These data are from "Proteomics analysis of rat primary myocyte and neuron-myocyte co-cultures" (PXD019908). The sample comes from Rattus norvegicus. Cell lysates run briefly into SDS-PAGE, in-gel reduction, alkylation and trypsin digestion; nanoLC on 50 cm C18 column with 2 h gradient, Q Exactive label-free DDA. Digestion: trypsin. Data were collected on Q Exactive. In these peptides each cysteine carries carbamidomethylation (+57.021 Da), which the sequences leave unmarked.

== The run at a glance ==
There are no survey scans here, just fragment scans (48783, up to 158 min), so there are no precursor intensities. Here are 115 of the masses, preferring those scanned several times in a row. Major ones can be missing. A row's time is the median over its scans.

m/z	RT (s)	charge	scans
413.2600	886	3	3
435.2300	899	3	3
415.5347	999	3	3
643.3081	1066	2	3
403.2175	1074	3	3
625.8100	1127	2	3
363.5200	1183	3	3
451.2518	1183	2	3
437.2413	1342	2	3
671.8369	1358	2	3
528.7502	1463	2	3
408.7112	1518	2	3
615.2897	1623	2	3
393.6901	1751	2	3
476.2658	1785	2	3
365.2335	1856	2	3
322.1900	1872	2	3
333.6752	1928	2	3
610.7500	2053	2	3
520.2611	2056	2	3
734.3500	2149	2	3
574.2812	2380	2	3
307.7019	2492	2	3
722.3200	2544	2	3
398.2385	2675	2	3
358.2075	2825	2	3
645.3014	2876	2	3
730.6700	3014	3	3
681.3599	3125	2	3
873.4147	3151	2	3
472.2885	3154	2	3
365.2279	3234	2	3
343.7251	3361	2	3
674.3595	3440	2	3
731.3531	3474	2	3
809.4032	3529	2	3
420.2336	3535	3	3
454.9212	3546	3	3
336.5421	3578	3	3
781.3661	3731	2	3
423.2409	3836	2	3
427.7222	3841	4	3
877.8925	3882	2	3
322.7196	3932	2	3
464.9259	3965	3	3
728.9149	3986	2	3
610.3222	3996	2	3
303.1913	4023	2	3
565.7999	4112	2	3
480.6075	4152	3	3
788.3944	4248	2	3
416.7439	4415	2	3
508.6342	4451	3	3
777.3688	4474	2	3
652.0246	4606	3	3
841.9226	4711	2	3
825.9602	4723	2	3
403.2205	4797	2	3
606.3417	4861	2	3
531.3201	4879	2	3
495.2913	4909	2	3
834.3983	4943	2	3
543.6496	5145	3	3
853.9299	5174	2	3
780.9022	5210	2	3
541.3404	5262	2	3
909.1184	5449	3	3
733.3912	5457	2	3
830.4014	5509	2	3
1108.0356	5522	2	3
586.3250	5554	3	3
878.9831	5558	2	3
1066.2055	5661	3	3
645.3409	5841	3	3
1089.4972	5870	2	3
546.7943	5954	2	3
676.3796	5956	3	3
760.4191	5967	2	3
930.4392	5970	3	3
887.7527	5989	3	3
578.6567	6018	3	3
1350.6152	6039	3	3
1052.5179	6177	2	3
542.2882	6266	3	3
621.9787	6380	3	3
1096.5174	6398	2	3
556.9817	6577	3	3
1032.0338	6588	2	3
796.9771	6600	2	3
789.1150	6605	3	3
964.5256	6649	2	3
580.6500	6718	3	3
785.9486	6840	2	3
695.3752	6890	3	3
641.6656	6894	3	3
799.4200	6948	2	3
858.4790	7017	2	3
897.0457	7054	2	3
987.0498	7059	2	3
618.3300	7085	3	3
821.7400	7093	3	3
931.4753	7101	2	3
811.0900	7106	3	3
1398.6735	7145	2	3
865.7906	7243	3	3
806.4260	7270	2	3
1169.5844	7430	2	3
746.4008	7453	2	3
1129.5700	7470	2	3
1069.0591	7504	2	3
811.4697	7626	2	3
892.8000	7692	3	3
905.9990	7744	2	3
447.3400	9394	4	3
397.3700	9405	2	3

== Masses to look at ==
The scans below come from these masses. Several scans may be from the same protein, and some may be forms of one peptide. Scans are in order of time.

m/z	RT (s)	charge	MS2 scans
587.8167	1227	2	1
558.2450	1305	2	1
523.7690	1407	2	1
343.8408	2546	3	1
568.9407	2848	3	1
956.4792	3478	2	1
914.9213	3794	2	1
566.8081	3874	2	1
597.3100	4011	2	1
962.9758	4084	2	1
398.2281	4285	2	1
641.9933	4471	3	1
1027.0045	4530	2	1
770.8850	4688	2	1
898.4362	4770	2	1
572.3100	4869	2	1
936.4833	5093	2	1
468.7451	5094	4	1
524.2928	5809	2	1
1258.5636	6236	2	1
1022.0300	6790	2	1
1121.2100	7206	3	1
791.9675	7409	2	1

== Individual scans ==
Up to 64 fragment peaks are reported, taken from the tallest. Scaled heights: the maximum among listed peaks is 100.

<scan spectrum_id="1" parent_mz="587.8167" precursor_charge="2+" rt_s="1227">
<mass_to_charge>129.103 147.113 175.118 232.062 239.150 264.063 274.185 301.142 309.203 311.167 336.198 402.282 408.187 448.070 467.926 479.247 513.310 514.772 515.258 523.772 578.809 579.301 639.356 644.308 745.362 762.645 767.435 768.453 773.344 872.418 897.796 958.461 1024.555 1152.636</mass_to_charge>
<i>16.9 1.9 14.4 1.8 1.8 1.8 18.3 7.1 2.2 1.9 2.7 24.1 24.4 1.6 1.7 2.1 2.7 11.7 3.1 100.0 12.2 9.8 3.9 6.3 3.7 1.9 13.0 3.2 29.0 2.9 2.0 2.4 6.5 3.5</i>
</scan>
Annotation:
y1 +K 147.11
y3 +VR 402.28
y9++ 523.77
b4 408.19
b6 +VH 644.31
b7 +E 773.34
b8 +V 872.42
b9++ +R 514.77
y1-H2O 129.10
y4-H2O 513.31
y8-NH3 958.46
y8-H2O++ 479.25
y9-NH3++ 515.26
a7 745.36
prec-H2O++ 578.81
prec-NH3++ 579.30
Candidates, best first:
* KAADVHEVRK with a sodium ion in place of a proton (+21.982 Da) (unlocalised) 0.90
Protein: Pyruvate kinase PKM (Pkm, P11980)

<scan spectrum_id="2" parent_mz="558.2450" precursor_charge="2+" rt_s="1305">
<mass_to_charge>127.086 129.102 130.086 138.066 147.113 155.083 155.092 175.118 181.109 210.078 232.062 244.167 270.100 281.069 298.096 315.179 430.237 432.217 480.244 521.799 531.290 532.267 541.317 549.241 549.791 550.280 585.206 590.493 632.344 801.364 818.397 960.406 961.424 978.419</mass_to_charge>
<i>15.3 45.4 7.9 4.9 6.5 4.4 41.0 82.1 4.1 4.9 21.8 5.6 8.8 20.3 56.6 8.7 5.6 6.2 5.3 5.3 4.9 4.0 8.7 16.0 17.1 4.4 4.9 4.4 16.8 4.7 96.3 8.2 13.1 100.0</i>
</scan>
Annotation:
y1 +R 175.12
y3 +QE 432.22
y4 +V 531.29
y5 +T 632.34
y7 +GE 818.40
y8 +C 978.42
b2 +HC 298.10
b5 +GET 585.21
y7-NH3 801.36
y8-H2O 960.41
a2 270.10
prec-H2O++ 549.24
Candidates, best first:
* HCGETVQER 0.99
Protein: Complex I assembly factor TIMMDC1, mitochondrial (Timmdc1, Q6AY94)

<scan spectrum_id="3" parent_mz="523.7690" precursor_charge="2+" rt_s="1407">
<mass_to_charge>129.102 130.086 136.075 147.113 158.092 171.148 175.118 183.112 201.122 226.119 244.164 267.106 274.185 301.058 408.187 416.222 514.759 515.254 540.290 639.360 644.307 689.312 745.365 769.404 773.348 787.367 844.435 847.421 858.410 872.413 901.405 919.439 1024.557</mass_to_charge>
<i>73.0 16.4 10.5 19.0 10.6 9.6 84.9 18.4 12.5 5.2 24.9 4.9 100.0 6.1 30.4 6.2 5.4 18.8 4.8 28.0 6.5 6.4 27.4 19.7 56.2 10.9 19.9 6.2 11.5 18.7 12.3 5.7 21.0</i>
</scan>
Relative to scan 1, this peptide measures about 128.10 Da lighter. Shared peaks include scan 1's b4, b6, b7 and b8. Shifted by that mass: scan 1's y3 to 274.19 (y2 here).
Annotation:
y1 +R 175.12
y2 +V 274.19
y4 +HE 540.29
y5 +V 639.36
b4 408.19
b6 +VH 644.31
b7 +E 773.35
b8 +V 872.41
y1-NH3 158.09
y8-NH3 901.41
b2-NH3 183.11
prec-H2O++ 514.76
prec-NH3++ 515.25
internal HE 267.11
Candidates, best first:
* KAADVHEVR with a sodium ion in place of a proton (+21.982 Da); the site is not settled 0.90
Protein: Pyruvate kinase PKM (Pkm, P11980)

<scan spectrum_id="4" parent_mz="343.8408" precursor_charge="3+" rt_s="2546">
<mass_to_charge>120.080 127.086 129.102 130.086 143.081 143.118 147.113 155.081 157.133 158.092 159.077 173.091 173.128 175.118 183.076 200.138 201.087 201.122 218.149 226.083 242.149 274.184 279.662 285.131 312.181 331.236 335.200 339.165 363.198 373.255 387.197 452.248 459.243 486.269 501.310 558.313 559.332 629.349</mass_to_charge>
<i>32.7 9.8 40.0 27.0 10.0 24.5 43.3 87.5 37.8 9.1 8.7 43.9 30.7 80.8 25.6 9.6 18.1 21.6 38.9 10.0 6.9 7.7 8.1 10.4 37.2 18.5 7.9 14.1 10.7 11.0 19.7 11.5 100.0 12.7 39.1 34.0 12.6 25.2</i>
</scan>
Annotation:
y1 +R 175.12
y2 +H 312.18
y3 +F 459.24
y4 +V 558.31
y4++ 279.66
y5 +A 629.35
b2 +EA 201.09
y1-NH3 158.09
b2-H2O 183.08
a2 173.09
internal AA 143.08
internal AAV 242.15
internal FH 285.13
imm. F 120.08
Candidates, best first:
* EAEAAVFHR 0.99
Protein: Pyruvate kinase PKM (Pkm, P11980)

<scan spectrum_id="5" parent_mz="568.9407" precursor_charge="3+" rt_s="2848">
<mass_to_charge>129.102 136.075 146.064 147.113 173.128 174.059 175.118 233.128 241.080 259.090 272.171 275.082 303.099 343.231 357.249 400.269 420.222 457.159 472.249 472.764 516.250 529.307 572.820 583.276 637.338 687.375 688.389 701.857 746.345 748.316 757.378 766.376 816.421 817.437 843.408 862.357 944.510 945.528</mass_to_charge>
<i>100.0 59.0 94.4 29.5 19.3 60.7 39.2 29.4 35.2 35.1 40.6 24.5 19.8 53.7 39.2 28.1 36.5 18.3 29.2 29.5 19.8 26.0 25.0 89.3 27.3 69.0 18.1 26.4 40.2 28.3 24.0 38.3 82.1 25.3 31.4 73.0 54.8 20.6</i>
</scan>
Annotation:
y1 +R 175.12
y2 +P 272.17
y3 +K 400.27
y4 +E 529.31
y6 +GT 687.38
y7 +E 816.42
y8 +K 944.51
y8++ 472.76
y10++ +SI 572.82
y11++ +E 637.34
y12++ +E 701.86
y13++ +E 766.38
b1 +(+42.01)-M 174.06
b2 +E 303.10
y13-H2O++ 757.38
a1 146.06
internal EE-H2O 241.08
internal EE 259.09
Candidates, best first:
* (+42.01)-MEEESIKEGTEKPR 0.99
Protein: Pleckstrin homology domain containing O2 (Plekho2, D3Z9K4)

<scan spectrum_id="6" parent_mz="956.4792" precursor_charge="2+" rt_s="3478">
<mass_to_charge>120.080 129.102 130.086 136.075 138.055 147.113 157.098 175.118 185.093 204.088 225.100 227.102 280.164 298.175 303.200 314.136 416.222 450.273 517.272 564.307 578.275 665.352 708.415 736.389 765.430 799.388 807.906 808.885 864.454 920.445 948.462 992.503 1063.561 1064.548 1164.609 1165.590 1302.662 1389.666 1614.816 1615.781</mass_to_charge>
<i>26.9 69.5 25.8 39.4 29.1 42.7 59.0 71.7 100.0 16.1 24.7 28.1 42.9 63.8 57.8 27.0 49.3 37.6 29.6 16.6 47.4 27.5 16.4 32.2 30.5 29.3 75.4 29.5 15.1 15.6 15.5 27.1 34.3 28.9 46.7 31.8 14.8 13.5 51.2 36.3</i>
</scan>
Annotation:
y1 +K 147.11
y3 +GV 303.20
y4 +F 450.27
y5 +N 564.31
y6 +T 665.35
y7 +A 736.39
y8 +Q 864.45
y9 +Q 992.50
y10 +A 1063.56
y11 +T 1164.61
y15 1614.82
y15++ 807.91
b2 +SP 185.09
b3 +L 298.18
b9 920.45
y1-H2O 129.10
y1-NH3 130.09
y15-NH3++ 799.39
b3-H2O 280.16
a2 157.10
internal SH 225.10
internal PE 227.10
internal PES 314.14
imm. F 120.08
Candidates, best first:
* SPLPESHTAQQATNFGVK 0.99
Protein: Plasminogen activator inhibitor 1 (Serpine1, P20961)

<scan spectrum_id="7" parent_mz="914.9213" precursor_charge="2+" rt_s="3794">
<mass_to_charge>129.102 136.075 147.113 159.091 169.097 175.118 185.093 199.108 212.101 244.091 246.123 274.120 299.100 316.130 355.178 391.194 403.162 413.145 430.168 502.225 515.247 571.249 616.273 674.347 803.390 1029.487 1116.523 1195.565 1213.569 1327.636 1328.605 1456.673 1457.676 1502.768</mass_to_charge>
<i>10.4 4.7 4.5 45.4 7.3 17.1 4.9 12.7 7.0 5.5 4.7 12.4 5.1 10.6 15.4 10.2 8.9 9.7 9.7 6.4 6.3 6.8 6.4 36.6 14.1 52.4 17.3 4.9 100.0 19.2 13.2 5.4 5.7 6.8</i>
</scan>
Annotation:
y1 +R 175.12
y3 +SE 391.19
y6 +PSV 674.35
y7 +E 803.39
y9 +PE 1029.49
y9++ 515.25
y10 +S 1116.52
y11 +P 1213.57
y13 +EN 1456.67
b4 502.23
b5 +N 616.27
y11-H2O 1195.57
b2-H2O 169.10
b3-H2O 355.18
internal PS 185.09
internal NP 212.10
internal EN 244.09
internal SW-CO 246.12
internal SW 274.12
internal WE 316.13
internal SWE 403.16
imm. W 159.09
y13 iso1 1457.68
Candidates, best first:
* VSWENPSPEEPSVSER 0.99
Protein: Pleckstrin homology domain containing O2 (Plekho2, D3Z9K4)

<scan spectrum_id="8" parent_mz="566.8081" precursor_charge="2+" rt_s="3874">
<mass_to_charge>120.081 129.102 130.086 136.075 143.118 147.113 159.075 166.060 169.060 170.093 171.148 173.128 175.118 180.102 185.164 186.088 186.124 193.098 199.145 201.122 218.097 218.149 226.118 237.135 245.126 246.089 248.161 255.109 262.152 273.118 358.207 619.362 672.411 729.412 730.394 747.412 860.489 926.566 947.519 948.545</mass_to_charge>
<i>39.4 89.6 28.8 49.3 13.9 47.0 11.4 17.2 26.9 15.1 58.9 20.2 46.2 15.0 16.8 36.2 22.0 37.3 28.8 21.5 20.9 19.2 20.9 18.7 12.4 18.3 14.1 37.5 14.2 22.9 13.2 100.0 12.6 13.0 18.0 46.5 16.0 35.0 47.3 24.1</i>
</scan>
Annotation:
y1 +R 175.12
y2 +S 262.15
y5 +PFI 619.36
y6 +Q 747.41
y7 +I 860.49
y8 +S 947.52
b2 +GQ 186.09
b3 +S 273.12
y3-NH3 358.21
y6-H2O 729.41
y6-NH3 730.39
b2-NH3 169.06
b3-H2O 255.11
a3 245.13
internal SI-CO 173.13
internal SI 201.12
internal QP 226.12
imm. F 120.08
Candidates, best first:
* GQSIQPFISR 0.99
Protein: a variant or close relative of Collagen type IV alpha 1 chain (Col4a1, F1MA59)

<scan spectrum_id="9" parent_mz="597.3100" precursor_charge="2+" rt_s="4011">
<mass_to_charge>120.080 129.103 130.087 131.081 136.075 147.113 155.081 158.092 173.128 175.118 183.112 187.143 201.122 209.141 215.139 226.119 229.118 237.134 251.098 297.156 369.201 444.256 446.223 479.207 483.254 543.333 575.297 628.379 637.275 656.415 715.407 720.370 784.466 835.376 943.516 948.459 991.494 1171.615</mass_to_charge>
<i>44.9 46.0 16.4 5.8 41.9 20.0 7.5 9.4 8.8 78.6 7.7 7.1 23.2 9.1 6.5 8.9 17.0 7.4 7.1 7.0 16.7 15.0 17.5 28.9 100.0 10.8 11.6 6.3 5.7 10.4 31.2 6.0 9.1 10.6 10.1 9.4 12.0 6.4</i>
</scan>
Annotation:
y1 +R 175.12
y6 628.38
y7 +S 715.41
y9 +ID 943.52
b2 +LD(+21.98) 251.10
b4 +ID 479.21
b6 +SA 637.28
b9 +PIT 948.46
y1-NH3 158.09
Candidates, best first:
* LDIDSAPITAR, carrying a sodium ion in place of a proton (+21.982 Da) at an undetermined site 0.90
Protein: Pyruvate kinase PKM (Pkm, P11980)

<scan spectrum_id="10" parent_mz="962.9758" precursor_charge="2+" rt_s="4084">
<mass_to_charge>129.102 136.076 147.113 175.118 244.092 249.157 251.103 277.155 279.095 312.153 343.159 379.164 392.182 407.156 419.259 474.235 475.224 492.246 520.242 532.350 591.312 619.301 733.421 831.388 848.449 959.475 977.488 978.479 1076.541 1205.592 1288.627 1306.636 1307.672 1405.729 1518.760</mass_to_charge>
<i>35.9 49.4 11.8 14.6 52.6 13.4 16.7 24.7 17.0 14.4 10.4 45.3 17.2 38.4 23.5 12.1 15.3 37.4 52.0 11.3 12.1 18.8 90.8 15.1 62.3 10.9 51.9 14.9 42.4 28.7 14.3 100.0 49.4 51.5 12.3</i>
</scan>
Annotation:
y1 +K 147.11
y4 +GSK 419.26
y5 +L 532.35
y8 +GGS 733.42
y9 +N(+0.98) 848.45
y10 +E 977.49
y11 +V 1076.54
y12 +E 1205.59
y13 +T 1306.64
y14 +V 1405.73
b3 +GAD 244.09
b4 +Y 407.16
b5 +L 520.24
b6 +V 619.30
y1-H2O 129.10
y10-H2O 959.48
y13-H2O 1288.63
b8-H2O 831.39
a4 379.16
a5 492.25
a6 591.31
internal YL-CO 249.16
internal DY-CO 251.10
internal YL 277.16
internal DY 279.10
internal DYL 392.18
imm. Y 136.08
Candidates, best first:
* GADYLVTEVEN(+0.98)GGSLGSKK 0.99
Protein: Pyruvate kinase PKM (Pkm, P11980)

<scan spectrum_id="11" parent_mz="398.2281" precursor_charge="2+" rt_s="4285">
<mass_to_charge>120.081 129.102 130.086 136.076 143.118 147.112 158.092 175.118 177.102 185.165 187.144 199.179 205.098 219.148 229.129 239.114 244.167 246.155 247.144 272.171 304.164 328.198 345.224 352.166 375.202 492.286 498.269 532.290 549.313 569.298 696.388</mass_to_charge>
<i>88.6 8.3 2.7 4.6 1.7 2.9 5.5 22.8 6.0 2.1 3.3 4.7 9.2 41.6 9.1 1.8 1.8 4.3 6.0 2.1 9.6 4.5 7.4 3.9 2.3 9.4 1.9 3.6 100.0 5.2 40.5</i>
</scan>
Annotation:
y1 +R 175.12
y2 +A 246.16
y3 +V 345.22
y4 +F 492.29
y5 +G 549.31
y6 +F 696.39
b2 +VF 247.14
b3 +G 304.16
y1-NH3 158.09
y2-NH3 229.13
y3-NH3 328.20
b5-H2O 532.29
a2 219.15
internal FG-CO 177.10
internal FG 205.10
internal FGF 352.17
internal GFVA 375.20
imm. F 120.08
Candidates, best first:
* VFGFVAR 0.99
Protein: Tensin 3 (Tns3, A0A8I6A502)

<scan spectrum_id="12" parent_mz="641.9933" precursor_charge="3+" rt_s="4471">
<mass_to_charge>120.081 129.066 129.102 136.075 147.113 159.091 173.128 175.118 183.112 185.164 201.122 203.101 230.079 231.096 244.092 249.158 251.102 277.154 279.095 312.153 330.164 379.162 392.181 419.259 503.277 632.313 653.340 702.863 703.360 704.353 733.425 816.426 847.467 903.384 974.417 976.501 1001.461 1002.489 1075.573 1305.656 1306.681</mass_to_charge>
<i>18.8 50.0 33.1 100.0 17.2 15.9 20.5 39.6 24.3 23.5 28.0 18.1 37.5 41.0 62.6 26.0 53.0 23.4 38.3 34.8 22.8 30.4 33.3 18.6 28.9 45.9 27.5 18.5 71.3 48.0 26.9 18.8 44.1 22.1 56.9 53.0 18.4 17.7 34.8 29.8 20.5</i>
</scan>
Against scan 10, this peptide measures about 0.98 Da lighter. Recurring here: scan 10's b3, y1, y4 and y8. Shifted by that mass: that scan's y9 to 847.47, y10 to 976.50, y11 to 1075.57, y13 to 1305.66.
Annotation:
y1 +K 147.11
y4 +GSK 419.26
y8 733.43
y9 +N 847.47
y10 +E 976.50
y11 +V 1075.57
y13 +TE 1305.66
y13++ 653.34
y14++ +V 702.86
b2 +GA 129.07
b3 +D 244.09
y1-H2O 129.10
internal VTE-H2O 312.15
internal VTE 330.16
internal DYL 392.18
imm. Y 136.08
Candidates, best first:
* GADYLVTEVENGGSLGSKK 0.99
Protein: Pyruvate kinase PKM (Pkm, P11980)

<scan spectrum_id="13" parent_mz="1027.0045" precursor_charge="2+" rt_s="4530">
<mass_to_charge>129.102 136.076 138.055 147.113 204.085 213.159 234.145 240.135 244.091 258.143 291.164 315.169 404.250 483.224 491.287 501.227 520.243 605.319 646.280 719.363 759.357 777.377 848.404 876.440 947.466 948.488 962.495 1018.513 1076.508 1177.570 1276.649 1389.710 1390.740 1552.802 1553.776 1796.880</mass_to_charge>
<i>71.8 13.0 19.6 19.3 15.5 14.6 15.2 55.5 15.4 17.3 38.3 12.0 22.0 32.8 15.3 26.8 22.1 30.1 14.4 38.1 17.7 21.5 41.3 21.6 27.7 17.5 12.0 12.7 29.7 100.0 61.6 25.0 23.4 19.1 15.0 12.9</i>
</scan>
Annotation:
y1 +K 147.11
y2 +S 234.15
y3 +G 291.16
y4 +L 404.25
y5 +S 491.29
y7 +GG 605.32
y8 +N 719.36
y9 +E 848.40
y10 +V 947.47
y11 +E 1076.51
y12 +T 1177.57
y13 +V 1276.65
y14 +L 1389.71
y15 +Y 1552.80
y19++ 962.50
b2 +EK 258.14
b3 +G 315.17
b5 +AD 501.23
b7 +YL 777.38
b8 +V 876.44
y1-H2O 129.10
b2-H2O 240.14
b5-H2O 483.22
b6-H2O 646.28
b7-H2O 759.36
prec-NH3++ 1018.51
internal LV 213.16
internal EN 244.09
imm. Y 136.08
Candidates, best first:
* EKGADYLVTEVENGGSLGSK 0.99
Protein: Pyruvate kinase PKM (Pkm, P11980)

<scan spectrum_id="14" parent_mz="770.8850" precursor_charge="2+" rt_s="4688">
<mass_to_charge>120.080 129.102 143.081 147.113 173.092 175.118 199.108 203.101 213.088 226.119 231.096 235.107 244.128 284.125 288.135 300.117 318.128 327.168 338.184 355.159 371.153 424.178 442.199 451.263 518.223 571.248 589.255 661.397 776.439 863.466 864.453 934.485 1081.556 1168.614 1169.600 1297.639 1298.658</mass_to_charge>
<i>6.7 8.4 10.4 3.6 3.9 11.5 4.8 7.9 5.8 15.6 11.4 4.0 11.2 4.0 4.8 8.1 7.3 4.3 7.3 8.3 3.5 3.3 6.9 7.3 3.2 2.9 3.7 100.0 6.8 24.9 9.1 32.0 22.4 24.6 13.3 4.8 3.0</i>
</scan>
Annotation:
y1 +R 175.12
y2 +Y 338.18
y3 +L 451.26
y5 +PI 661.40
y6 +D 776.44
y7 +S 863.47
y8 +A 934.49
y9 +F 1081.56
y10 +S 1168.61
y11 +E 1297.64
b2 +AA 143.08
b3 +T 244.13
b3-H2O 226.12
b4-H2O 355.16
b5-H2O 442.20
b6-H2O 589.26
internal AT 173.09
internal TE-CO 203.10
internal DP 213.09
internal TE 231.10
internal SF 235.11
internal SDP 300.12
internal TES 318.13
internal ASDP 371.15
imm. F 120.08
Candidates, best first:
* AATESFASDPILYR 0.99
Protein: Pyruvate kinase PKM (Pkm, P11980)

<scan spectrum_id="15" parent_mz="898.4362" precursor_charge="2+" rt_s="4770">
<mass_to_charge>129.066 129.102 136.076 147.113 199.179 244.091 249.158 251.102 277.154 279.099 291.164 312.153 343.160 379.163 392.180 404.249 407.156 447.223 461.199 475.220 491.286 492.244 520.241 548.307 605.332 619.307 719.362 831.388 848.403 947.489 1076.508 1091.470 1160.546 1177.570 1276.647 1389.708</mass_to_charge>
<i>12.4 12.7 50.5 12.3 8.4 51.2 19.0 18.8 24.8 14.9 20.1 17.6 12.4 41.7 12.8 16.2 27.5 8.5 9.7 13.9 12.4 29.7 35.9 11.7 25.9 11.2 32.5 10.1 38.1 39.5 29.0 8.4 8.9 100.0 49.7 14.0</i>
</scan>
Relative to scan 12, this peptide measures about 128.10 Da lighter. Shared peaks include that scan's b2, b3 and y1. Shifted by that mass: that scan's y4 to 291.16 (y3 here), y8 to 605.33 (y7 here), y9 to 719.36 (y8 here), y10 to 848.40 (y9 here), y11 to 947.49 (y10 here).
Annotation:
y1 +K 147.11
y3 +GS 291.16
y4 +L 404.25
y5 +S 491.29
y6 +G 548.31
y7 +G 605.33
y8 +N 719.36
y9 +E 848.40
y10 +V 947.49
y11 +E 1076.51
y12 +T 1177.57
y13 +V 1276.65
y14 +L 1389.71
b2 +GA 129.07
b3 +D 244.09
b4 +Y 407.16
b5 +L 520.24
b6 +V 619.31
y1-H2O 129.10
y12-NH3 1160.55
b8-H2O 831.39
a4 379.16
a5 492.24
internal YL-CO 249.16
internal DY-CO 251.10
internal YL 277.15
internal DY 279.10
internal VEN 343.16
internal DYL 392.18
imm. Y 136.08
Candidates, best first:
* GADYLVTEVENGGSLGSK 0.99
Protein: Pyruvate kinase PKM (Pkm, P11980)

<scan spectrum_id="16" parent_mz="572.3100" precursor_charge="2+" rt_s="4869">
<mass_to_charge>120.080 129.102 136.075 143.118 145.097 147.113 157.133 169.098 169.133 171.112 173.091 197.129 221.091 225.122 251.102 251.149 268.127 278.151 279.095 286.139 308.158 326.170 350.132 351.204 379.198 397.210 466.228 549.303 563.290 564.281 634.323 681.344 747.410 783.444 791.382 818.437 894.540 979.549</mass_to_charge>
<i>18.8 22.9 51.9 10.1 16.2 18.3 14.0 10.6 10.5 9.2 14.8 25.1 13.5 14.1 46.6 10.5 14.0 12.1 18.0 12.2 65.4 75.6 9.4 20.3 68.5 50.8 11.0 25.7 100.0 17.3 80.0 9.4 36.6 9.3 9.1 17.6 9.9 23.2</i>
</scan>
Annotation:
y1 +K 147.11
y3 +YS 397.21
b2 +YG 221.09
b5 +VSR 563.29
b7 +IA 747.41
y1-H2O 129.10
y3-H2O 379.20
imm. Y 136.08
Candidates, best first:
* YGVSRIAYSK 0.85
Protein: Glutathione S-transferase class-mu 26 kDa isozyme (P08515, Schistosoma japonicum)

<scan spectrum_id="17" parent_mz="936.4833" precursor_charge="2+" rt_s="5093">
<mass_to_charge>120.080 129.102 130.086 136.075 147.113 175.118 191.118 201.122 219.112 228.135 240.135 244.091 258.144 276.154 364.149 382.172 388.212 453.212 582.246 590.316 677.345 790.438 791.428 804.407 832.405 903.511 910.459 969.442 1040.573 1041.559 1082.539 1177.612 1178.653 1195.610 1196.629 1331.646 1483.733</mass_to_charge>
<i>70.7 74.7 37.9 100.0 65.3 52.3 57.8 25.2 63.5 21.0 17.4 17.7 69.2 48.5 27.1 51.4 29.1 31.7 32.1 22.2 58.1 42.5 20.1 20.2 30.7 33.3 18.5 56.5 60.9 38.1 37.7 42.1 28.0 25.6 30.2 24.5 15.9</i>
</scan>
Annotation:
y1 +K 147.11
y2 +E 276.15
y5 +SNL 590.32
y6 +S 677.35
y7 +I 790.44
y8 +I 903.51
y9 +H 1040.57
y10 +H 1177.61
b2 +AF 219.11
b3 +Y 382.17
b4 +A 453.21
b5 +E 582.25
b7 +LH 832.41
b8 +H 969.44
b9 +I 1082.54
b10 +I 1195.61
b13 +SSN 1483.73
y1-H2O 129.10
y1-NH3 130.09
y2-H2O 258.14
a2 191.12
a7 804.41
internal IS 201.12
internal NL 228.14
internal YAE 364.15
imm. F 120.08
imm. Y 136.08
Candidates, best first:
* AFYAELHHIISSNLEK 0.99
Protein: Proteasome activator complex subunit 2 (Psme2, Q63798)

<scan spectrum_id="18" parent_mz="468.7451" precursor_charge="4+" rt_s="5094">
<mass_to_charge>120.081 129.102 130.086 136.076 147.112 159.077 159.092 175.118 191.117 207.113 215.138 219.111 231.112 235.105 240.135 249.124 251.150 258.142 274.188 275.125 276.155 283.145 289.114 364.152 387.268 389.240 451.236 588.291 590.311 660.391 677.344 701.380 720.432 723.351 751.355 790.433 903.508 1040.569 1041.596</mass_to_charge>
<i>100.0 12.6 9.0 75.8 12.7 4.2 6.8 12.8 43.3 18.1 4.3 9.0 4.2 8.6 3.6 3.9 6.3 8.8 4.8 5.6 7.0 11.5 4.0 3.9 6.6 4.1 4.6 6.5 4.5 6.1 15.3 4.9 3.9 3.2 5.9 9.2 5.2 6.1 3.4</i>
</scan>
The same neutral mass as scan 17, at another charge and at about the same time. Shared peaks include that scan's b2, y1, y2, y5, y6, y7, y8 and y9.
Annotation:
y1 +K 147.11
y2 +E 276.16
y3 +L 389.24
y5 +SN 590.31
y6 +S 677.34
y7 +I 790.43
y8 +I 903.51
y9 +H 1040.57
b2 +AF 219.11
y1-H2O 129.10
y1-NH3 130.09
y2-H2O 258.14
y12-H2O++ 701.38
a2 191.12
internal YA-CO 207.11
internal YA 235.11
internal LH 251.15
internal HH 275.13
internal SSN 289.11
internal YAE 364.15
imm. F 120.08
imm. Y 136.08
Candidates, best first:
* AFYAELHHIISSNLEK 0.99
Protein: Proteasome activator complex subunit 2 (Psme2, Q63798)

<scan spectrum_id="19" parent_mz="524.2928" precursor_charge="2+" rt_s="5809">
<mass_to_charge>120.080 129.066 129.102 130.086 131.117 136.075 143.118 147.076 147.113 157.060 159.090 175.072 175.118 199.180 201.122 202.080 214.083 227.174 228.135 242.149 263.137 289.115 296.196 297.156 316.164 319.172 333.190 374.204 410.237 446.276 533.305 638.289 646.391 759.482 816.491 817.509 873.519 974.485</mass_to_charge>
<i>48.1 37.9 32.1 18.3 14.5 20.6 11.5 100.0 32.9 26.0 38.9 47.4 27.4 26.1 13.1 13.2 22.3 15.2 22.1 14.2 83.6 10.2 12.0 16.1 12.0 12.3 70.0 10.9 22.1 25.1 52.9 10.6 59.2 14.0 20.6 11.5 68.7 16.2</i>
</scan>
Annotation:
y1 +K 147.11
y2 +W 333.19
y3 +L 446.28
y4 +S 533.31
y5 +L 646.39
y6 +L 759.48
y7 +G 816.49
y8 +G 873.52
b2 +SS 175.07
b4 +GG 289.12
y1-H2O 129.10
y1-NH3 130.09
y2-NH3 316.16
b2-H2O 157.06
b3-H2O 214.08
a2 147.08
internal LL-CO 199.18
internal LS 201.12
internal SGG 202.08
internal LL 227.17
internal GGL 228.14
imm. W 159.09
Candidates, best first:
* SSGGLLSLWK 0.99
Protein: Pleckstrin homology domain containing O2 (Plekho2, D3Z9K4)

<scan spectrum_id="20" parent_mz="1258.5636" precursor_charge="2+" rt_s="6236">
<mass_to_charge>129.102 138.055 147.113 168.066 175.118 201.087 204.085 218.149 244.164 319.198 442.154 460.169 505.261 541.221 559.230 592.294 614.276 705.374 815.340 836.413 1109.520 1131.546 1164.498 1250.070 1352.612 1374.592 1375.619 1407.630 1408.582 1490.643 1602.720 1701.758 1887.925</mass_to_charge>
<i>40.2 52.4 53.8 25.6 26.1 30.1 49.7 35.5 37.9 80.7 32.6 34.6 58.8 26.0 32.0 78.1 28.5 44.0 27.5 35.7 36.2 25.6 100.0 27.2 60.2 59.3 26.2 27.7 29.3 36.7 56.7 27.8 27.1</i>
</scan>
Annotation:
y1 +K 147.11
y2 +A 218.15
y3 +T 319.20
y5 +GE 505.26
y6 +S 592.29
y7 +L 705.37
y8 +M 836.41
y10 +CI 1109.52
y13 +GAD 1352.61
y15 +LD(+21.98) 1602.72
y16 +V 1701.76
b2 +AE 201.09
b5 +GSD 460.17
b6 +V 559.23
b9 +ANA 815.34
b12 +VLD(+21.98) 1164.50
y1-H2O 129.10
b5-H2O 442.15
b6-H2O 541.22
prec-NH3++ 1250.07
Candidates, best first:
* AEGSDVANAVLDGADCIMLSGETAK with a sodium ion in place of a proton (+21.982 Da); the site is not settled 0.90
Protein: Pyruvate kinase PKM (Pkm, P11980)

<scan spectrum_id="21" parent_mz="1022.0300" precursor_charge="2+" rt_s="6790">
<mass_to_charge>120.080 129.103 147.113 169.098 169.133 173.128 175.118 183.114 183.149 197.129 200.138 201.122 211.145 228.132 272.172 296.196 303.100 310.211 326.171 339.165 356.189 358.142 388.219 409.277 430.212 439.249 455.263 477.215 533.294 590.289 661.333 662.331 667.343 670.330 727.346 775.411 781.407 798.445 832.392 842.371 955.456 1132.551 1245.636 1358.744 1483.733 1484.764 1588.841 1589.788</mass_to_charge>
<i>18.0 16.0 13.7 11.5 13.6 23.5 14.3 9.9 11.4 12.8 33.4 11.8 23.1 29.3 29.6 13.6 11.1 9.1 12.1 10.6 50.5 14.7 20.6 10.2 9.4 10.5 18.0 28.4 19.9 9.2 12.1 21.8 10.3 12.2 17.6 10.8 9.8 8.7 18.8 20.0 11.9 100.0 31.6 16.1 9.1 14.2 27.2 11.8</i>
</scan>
Annotation:
y1 +K 147.11
y5 533.29
y6 +E 662.33
y7 +I 775.41
y10 +PME 1132.55
y11 +L 1245.64
y12 +L 1358.74
y14 +TE 1588.84
b2 +NL 228.13
b3 +Q 356.19
b4 +V 455.26
b7 +TEL 798.45
y1-H2O 129.10
b3-NH3 339.17
b6-H2O 667.34
b7-NH3 781.41
a2 200.14
internal VT-CO 173.13
internal VT-H2O 183.11
internal LP-CO 183.15
internal VT 201.12
internal LP 211.15
internal PME 358.14
Candidates, best first:
* NLQVTELLPMEIESGLEK 0.99
Protein: Complex I assembly factor TIMMDC1, mitochondrial (Timmdc1, Q6AY94)

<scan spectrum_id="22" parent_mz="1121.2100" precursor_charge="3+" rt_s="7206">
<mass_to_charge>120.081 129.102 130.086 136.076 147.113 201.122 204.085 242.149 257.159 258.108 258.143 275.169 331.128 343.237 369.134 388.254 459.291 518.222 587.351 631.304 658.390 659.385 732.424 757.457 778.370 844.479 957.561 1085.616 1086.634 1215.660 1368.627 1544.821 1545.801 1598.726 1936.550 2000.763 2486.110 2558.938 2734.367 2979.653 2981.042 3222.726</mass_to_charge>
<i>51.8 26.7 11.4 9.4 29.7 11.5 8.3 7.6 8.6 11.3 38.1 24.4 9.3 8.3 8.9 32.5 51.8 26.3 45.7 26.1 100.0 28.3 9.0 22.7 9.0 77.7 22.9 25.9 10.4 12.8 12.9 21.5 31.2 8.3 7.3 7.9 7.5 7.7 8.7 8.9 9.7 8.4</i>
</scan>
Annotation:
y1 +K 147.11
y2 +Q 275.17
y3 +L 388.25
y4 +A 459.29
y5 +Q 587.35
y6 +A 658.39
y7 +V 757.46
y8 +S 844.48
y9 +L 957.56
y10 +Q 1085.62
y14 1544.82
b5 518.22
b6 +I 631.30
b7 +F 778.37
y1-H2O 129.10
y1-NH3 130.09
y2-H2O 257.16
y2-NH3 258.14
b15-NH3 1598.73
internal SL 201.12
internal QL 242.15
internal QE 258.11
imm. F 120.08
Candidates, best first:
* LGMTDIFSSTQADFTSLSDQEQLSVAQALQK at M+2 0.60
* LGMTDIFSSTQADFTSLSDQEQ(+0.98)LSVAQALQK at M+1 0.10
* LGMTDIFSSTQADFTSLSDQ(+0.98)EQLSVAQALQK at M+1 0.10
* LGMTDIFSSTQ(+0.98)ADFTSLSDQEQLSVAQALQK at M+1 0.10
Protein: Plasminogen activator inhibitor 1 (Serpine1, P20961)

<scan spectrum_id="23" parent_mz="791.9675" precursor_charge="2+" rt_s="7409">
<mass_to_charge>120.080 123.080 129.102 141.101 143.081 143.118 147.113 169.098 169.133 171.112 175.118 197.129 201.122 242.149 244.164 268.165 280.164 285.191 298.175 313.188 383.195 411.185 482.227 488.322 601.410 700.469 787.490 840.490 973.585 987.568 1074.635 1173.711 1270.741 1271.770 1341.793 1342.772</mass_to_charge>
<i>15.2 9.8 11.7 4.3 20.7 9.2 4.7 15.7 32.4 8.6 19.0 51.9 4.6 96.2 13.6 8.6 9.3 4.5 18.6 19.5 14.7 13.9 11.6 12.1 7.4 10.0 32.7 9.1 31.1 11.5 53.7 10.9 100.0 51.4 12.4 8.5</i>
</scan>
Annotation:
y1 +R 175.12
y4 +SLL 488.32
y5 +I 601.41
y6 +V 700.47
y7 +S 787.49
y8 +W 973.59
y9 +T 1074.64
y10 +V 1173.71
y11 +P 1270.74
y12 +A 1341.79
b2 +AA 143.08
b3 +V 242.15
b4 +A 313.19
a4 285.19
internal AP-CO 141.10
internal AV-CO 143.12
internal AP 169.10
internal PV-CO 169.13
internal AV 171.11
internal PV 197.13
internal VT 201.12
internal VAP 268.17
internal PVT-H2O 280.16
internal PVT 298.18
Candidates, best first:
* AAVAPVTWSVISLLR 0.99
Protein: Calcium homeostasis modulator protein 2 (Calhm2, Q5RJQ8)

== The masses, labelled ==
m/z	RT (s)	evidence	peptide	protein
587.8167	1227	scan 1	KAADVHEVRK + a sodium ion in place of a proton (+21.982 Da) (site open)	Pkm
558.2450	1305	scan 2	HCGETVQER	Timmdc1
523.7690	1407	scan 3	KAADVHEVR with a sodium ion in place of a proton (+21.982 Da); the site is not settled	Pkm
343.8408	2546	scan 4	EAEAAVFHR	Pkm
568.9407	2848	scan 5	(+42.01)-MEEESIKEGTEKPR	Plekho2
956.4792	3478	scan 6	SPLPESHTAQQATNFGVK	Serpine1
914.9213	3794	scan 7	VSWENPSPEEPSVSER	Plekho2
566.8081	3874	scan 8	GQSIQPFISR	a variant or close relative of Col4a1
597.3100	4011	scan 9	LDIDSAPITAR and a sodium ion in place of a proton (+21.982 Da), position not fixed by the fragments	Pkm
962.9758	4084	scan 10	GADYLVTEVEN(+0.98)GGSLGSKK	Pkm
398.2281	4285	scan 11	VFGFVAR	Tns3
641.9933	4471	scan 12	GADYLVTEVENGGSLGSKK	Pkm
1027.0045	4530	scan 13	EKGADYLVTEVENGGSLGSK	Pkm
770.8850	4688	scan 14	AATESFASDPILYR	Pkm
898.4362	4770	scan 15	GADYLVTEVENGGSLGSK	Pkm
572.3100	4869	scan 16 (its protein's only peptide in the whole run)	YGVSRIAYSK	Glutathione S-transferase class-mu 26 kDa isozyme (P08515) (rests on one peptide)
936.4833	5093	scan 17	AFYAELHHIISSNLEK	Psme2
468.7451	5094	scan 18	AFYAELHHIISSNLEK	Psme2
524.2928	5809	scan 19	SSGGLLSLWK	Plekho2
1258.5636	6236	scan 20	AEGSDVANAVLDGADCIMLSGETAK with a sodium ion in place of a proton (+21.982 Da); the site is not settled	Pkm
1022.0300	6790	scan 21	NLQVTELLPMEIESGLEK	Timmdc1
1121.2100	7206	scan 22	LGMTDIFSSTQADFTSLSDQEQLSVAQALQK at M+2 (uncertain)	Serpine1
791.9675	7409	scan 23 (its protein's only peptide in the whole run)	AAVAPVTWSVISLLR	Calhm2 (rests on one peptide)

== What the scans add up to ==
- Scans 1, 3, 4, 9, 10, 12, 13, 14, 15 and 20: 9 peptides of Pyruvate kinase PKM (Pkm, P11980). These scans cover residues 33-43, 93-106, 187-207, 247-256, 343-367 and 384-392 of its 531 residues.
- Scans 2 and 21: 2 peptides of Complex I assembly factor TIMMDC1, mitochondrial (Timmdc1, Q6AY94). These scans cover residues 212-220 and 239-256 of its 285 residues.
- Scans 5, 7 and 19: 3 peptides of Pleckstrin homology domain containing O2 (Plekho2, D3Z9K4). These scans cover residues 1-14, 28-37 and 272-287 of its 494 residues.
- Scans 6 and 22: 2 peptides of Plasminogen activator inhibitor 1 (Serpine1, P20961). These scans cover residues 24-41 and 316-346 of its 402 residues.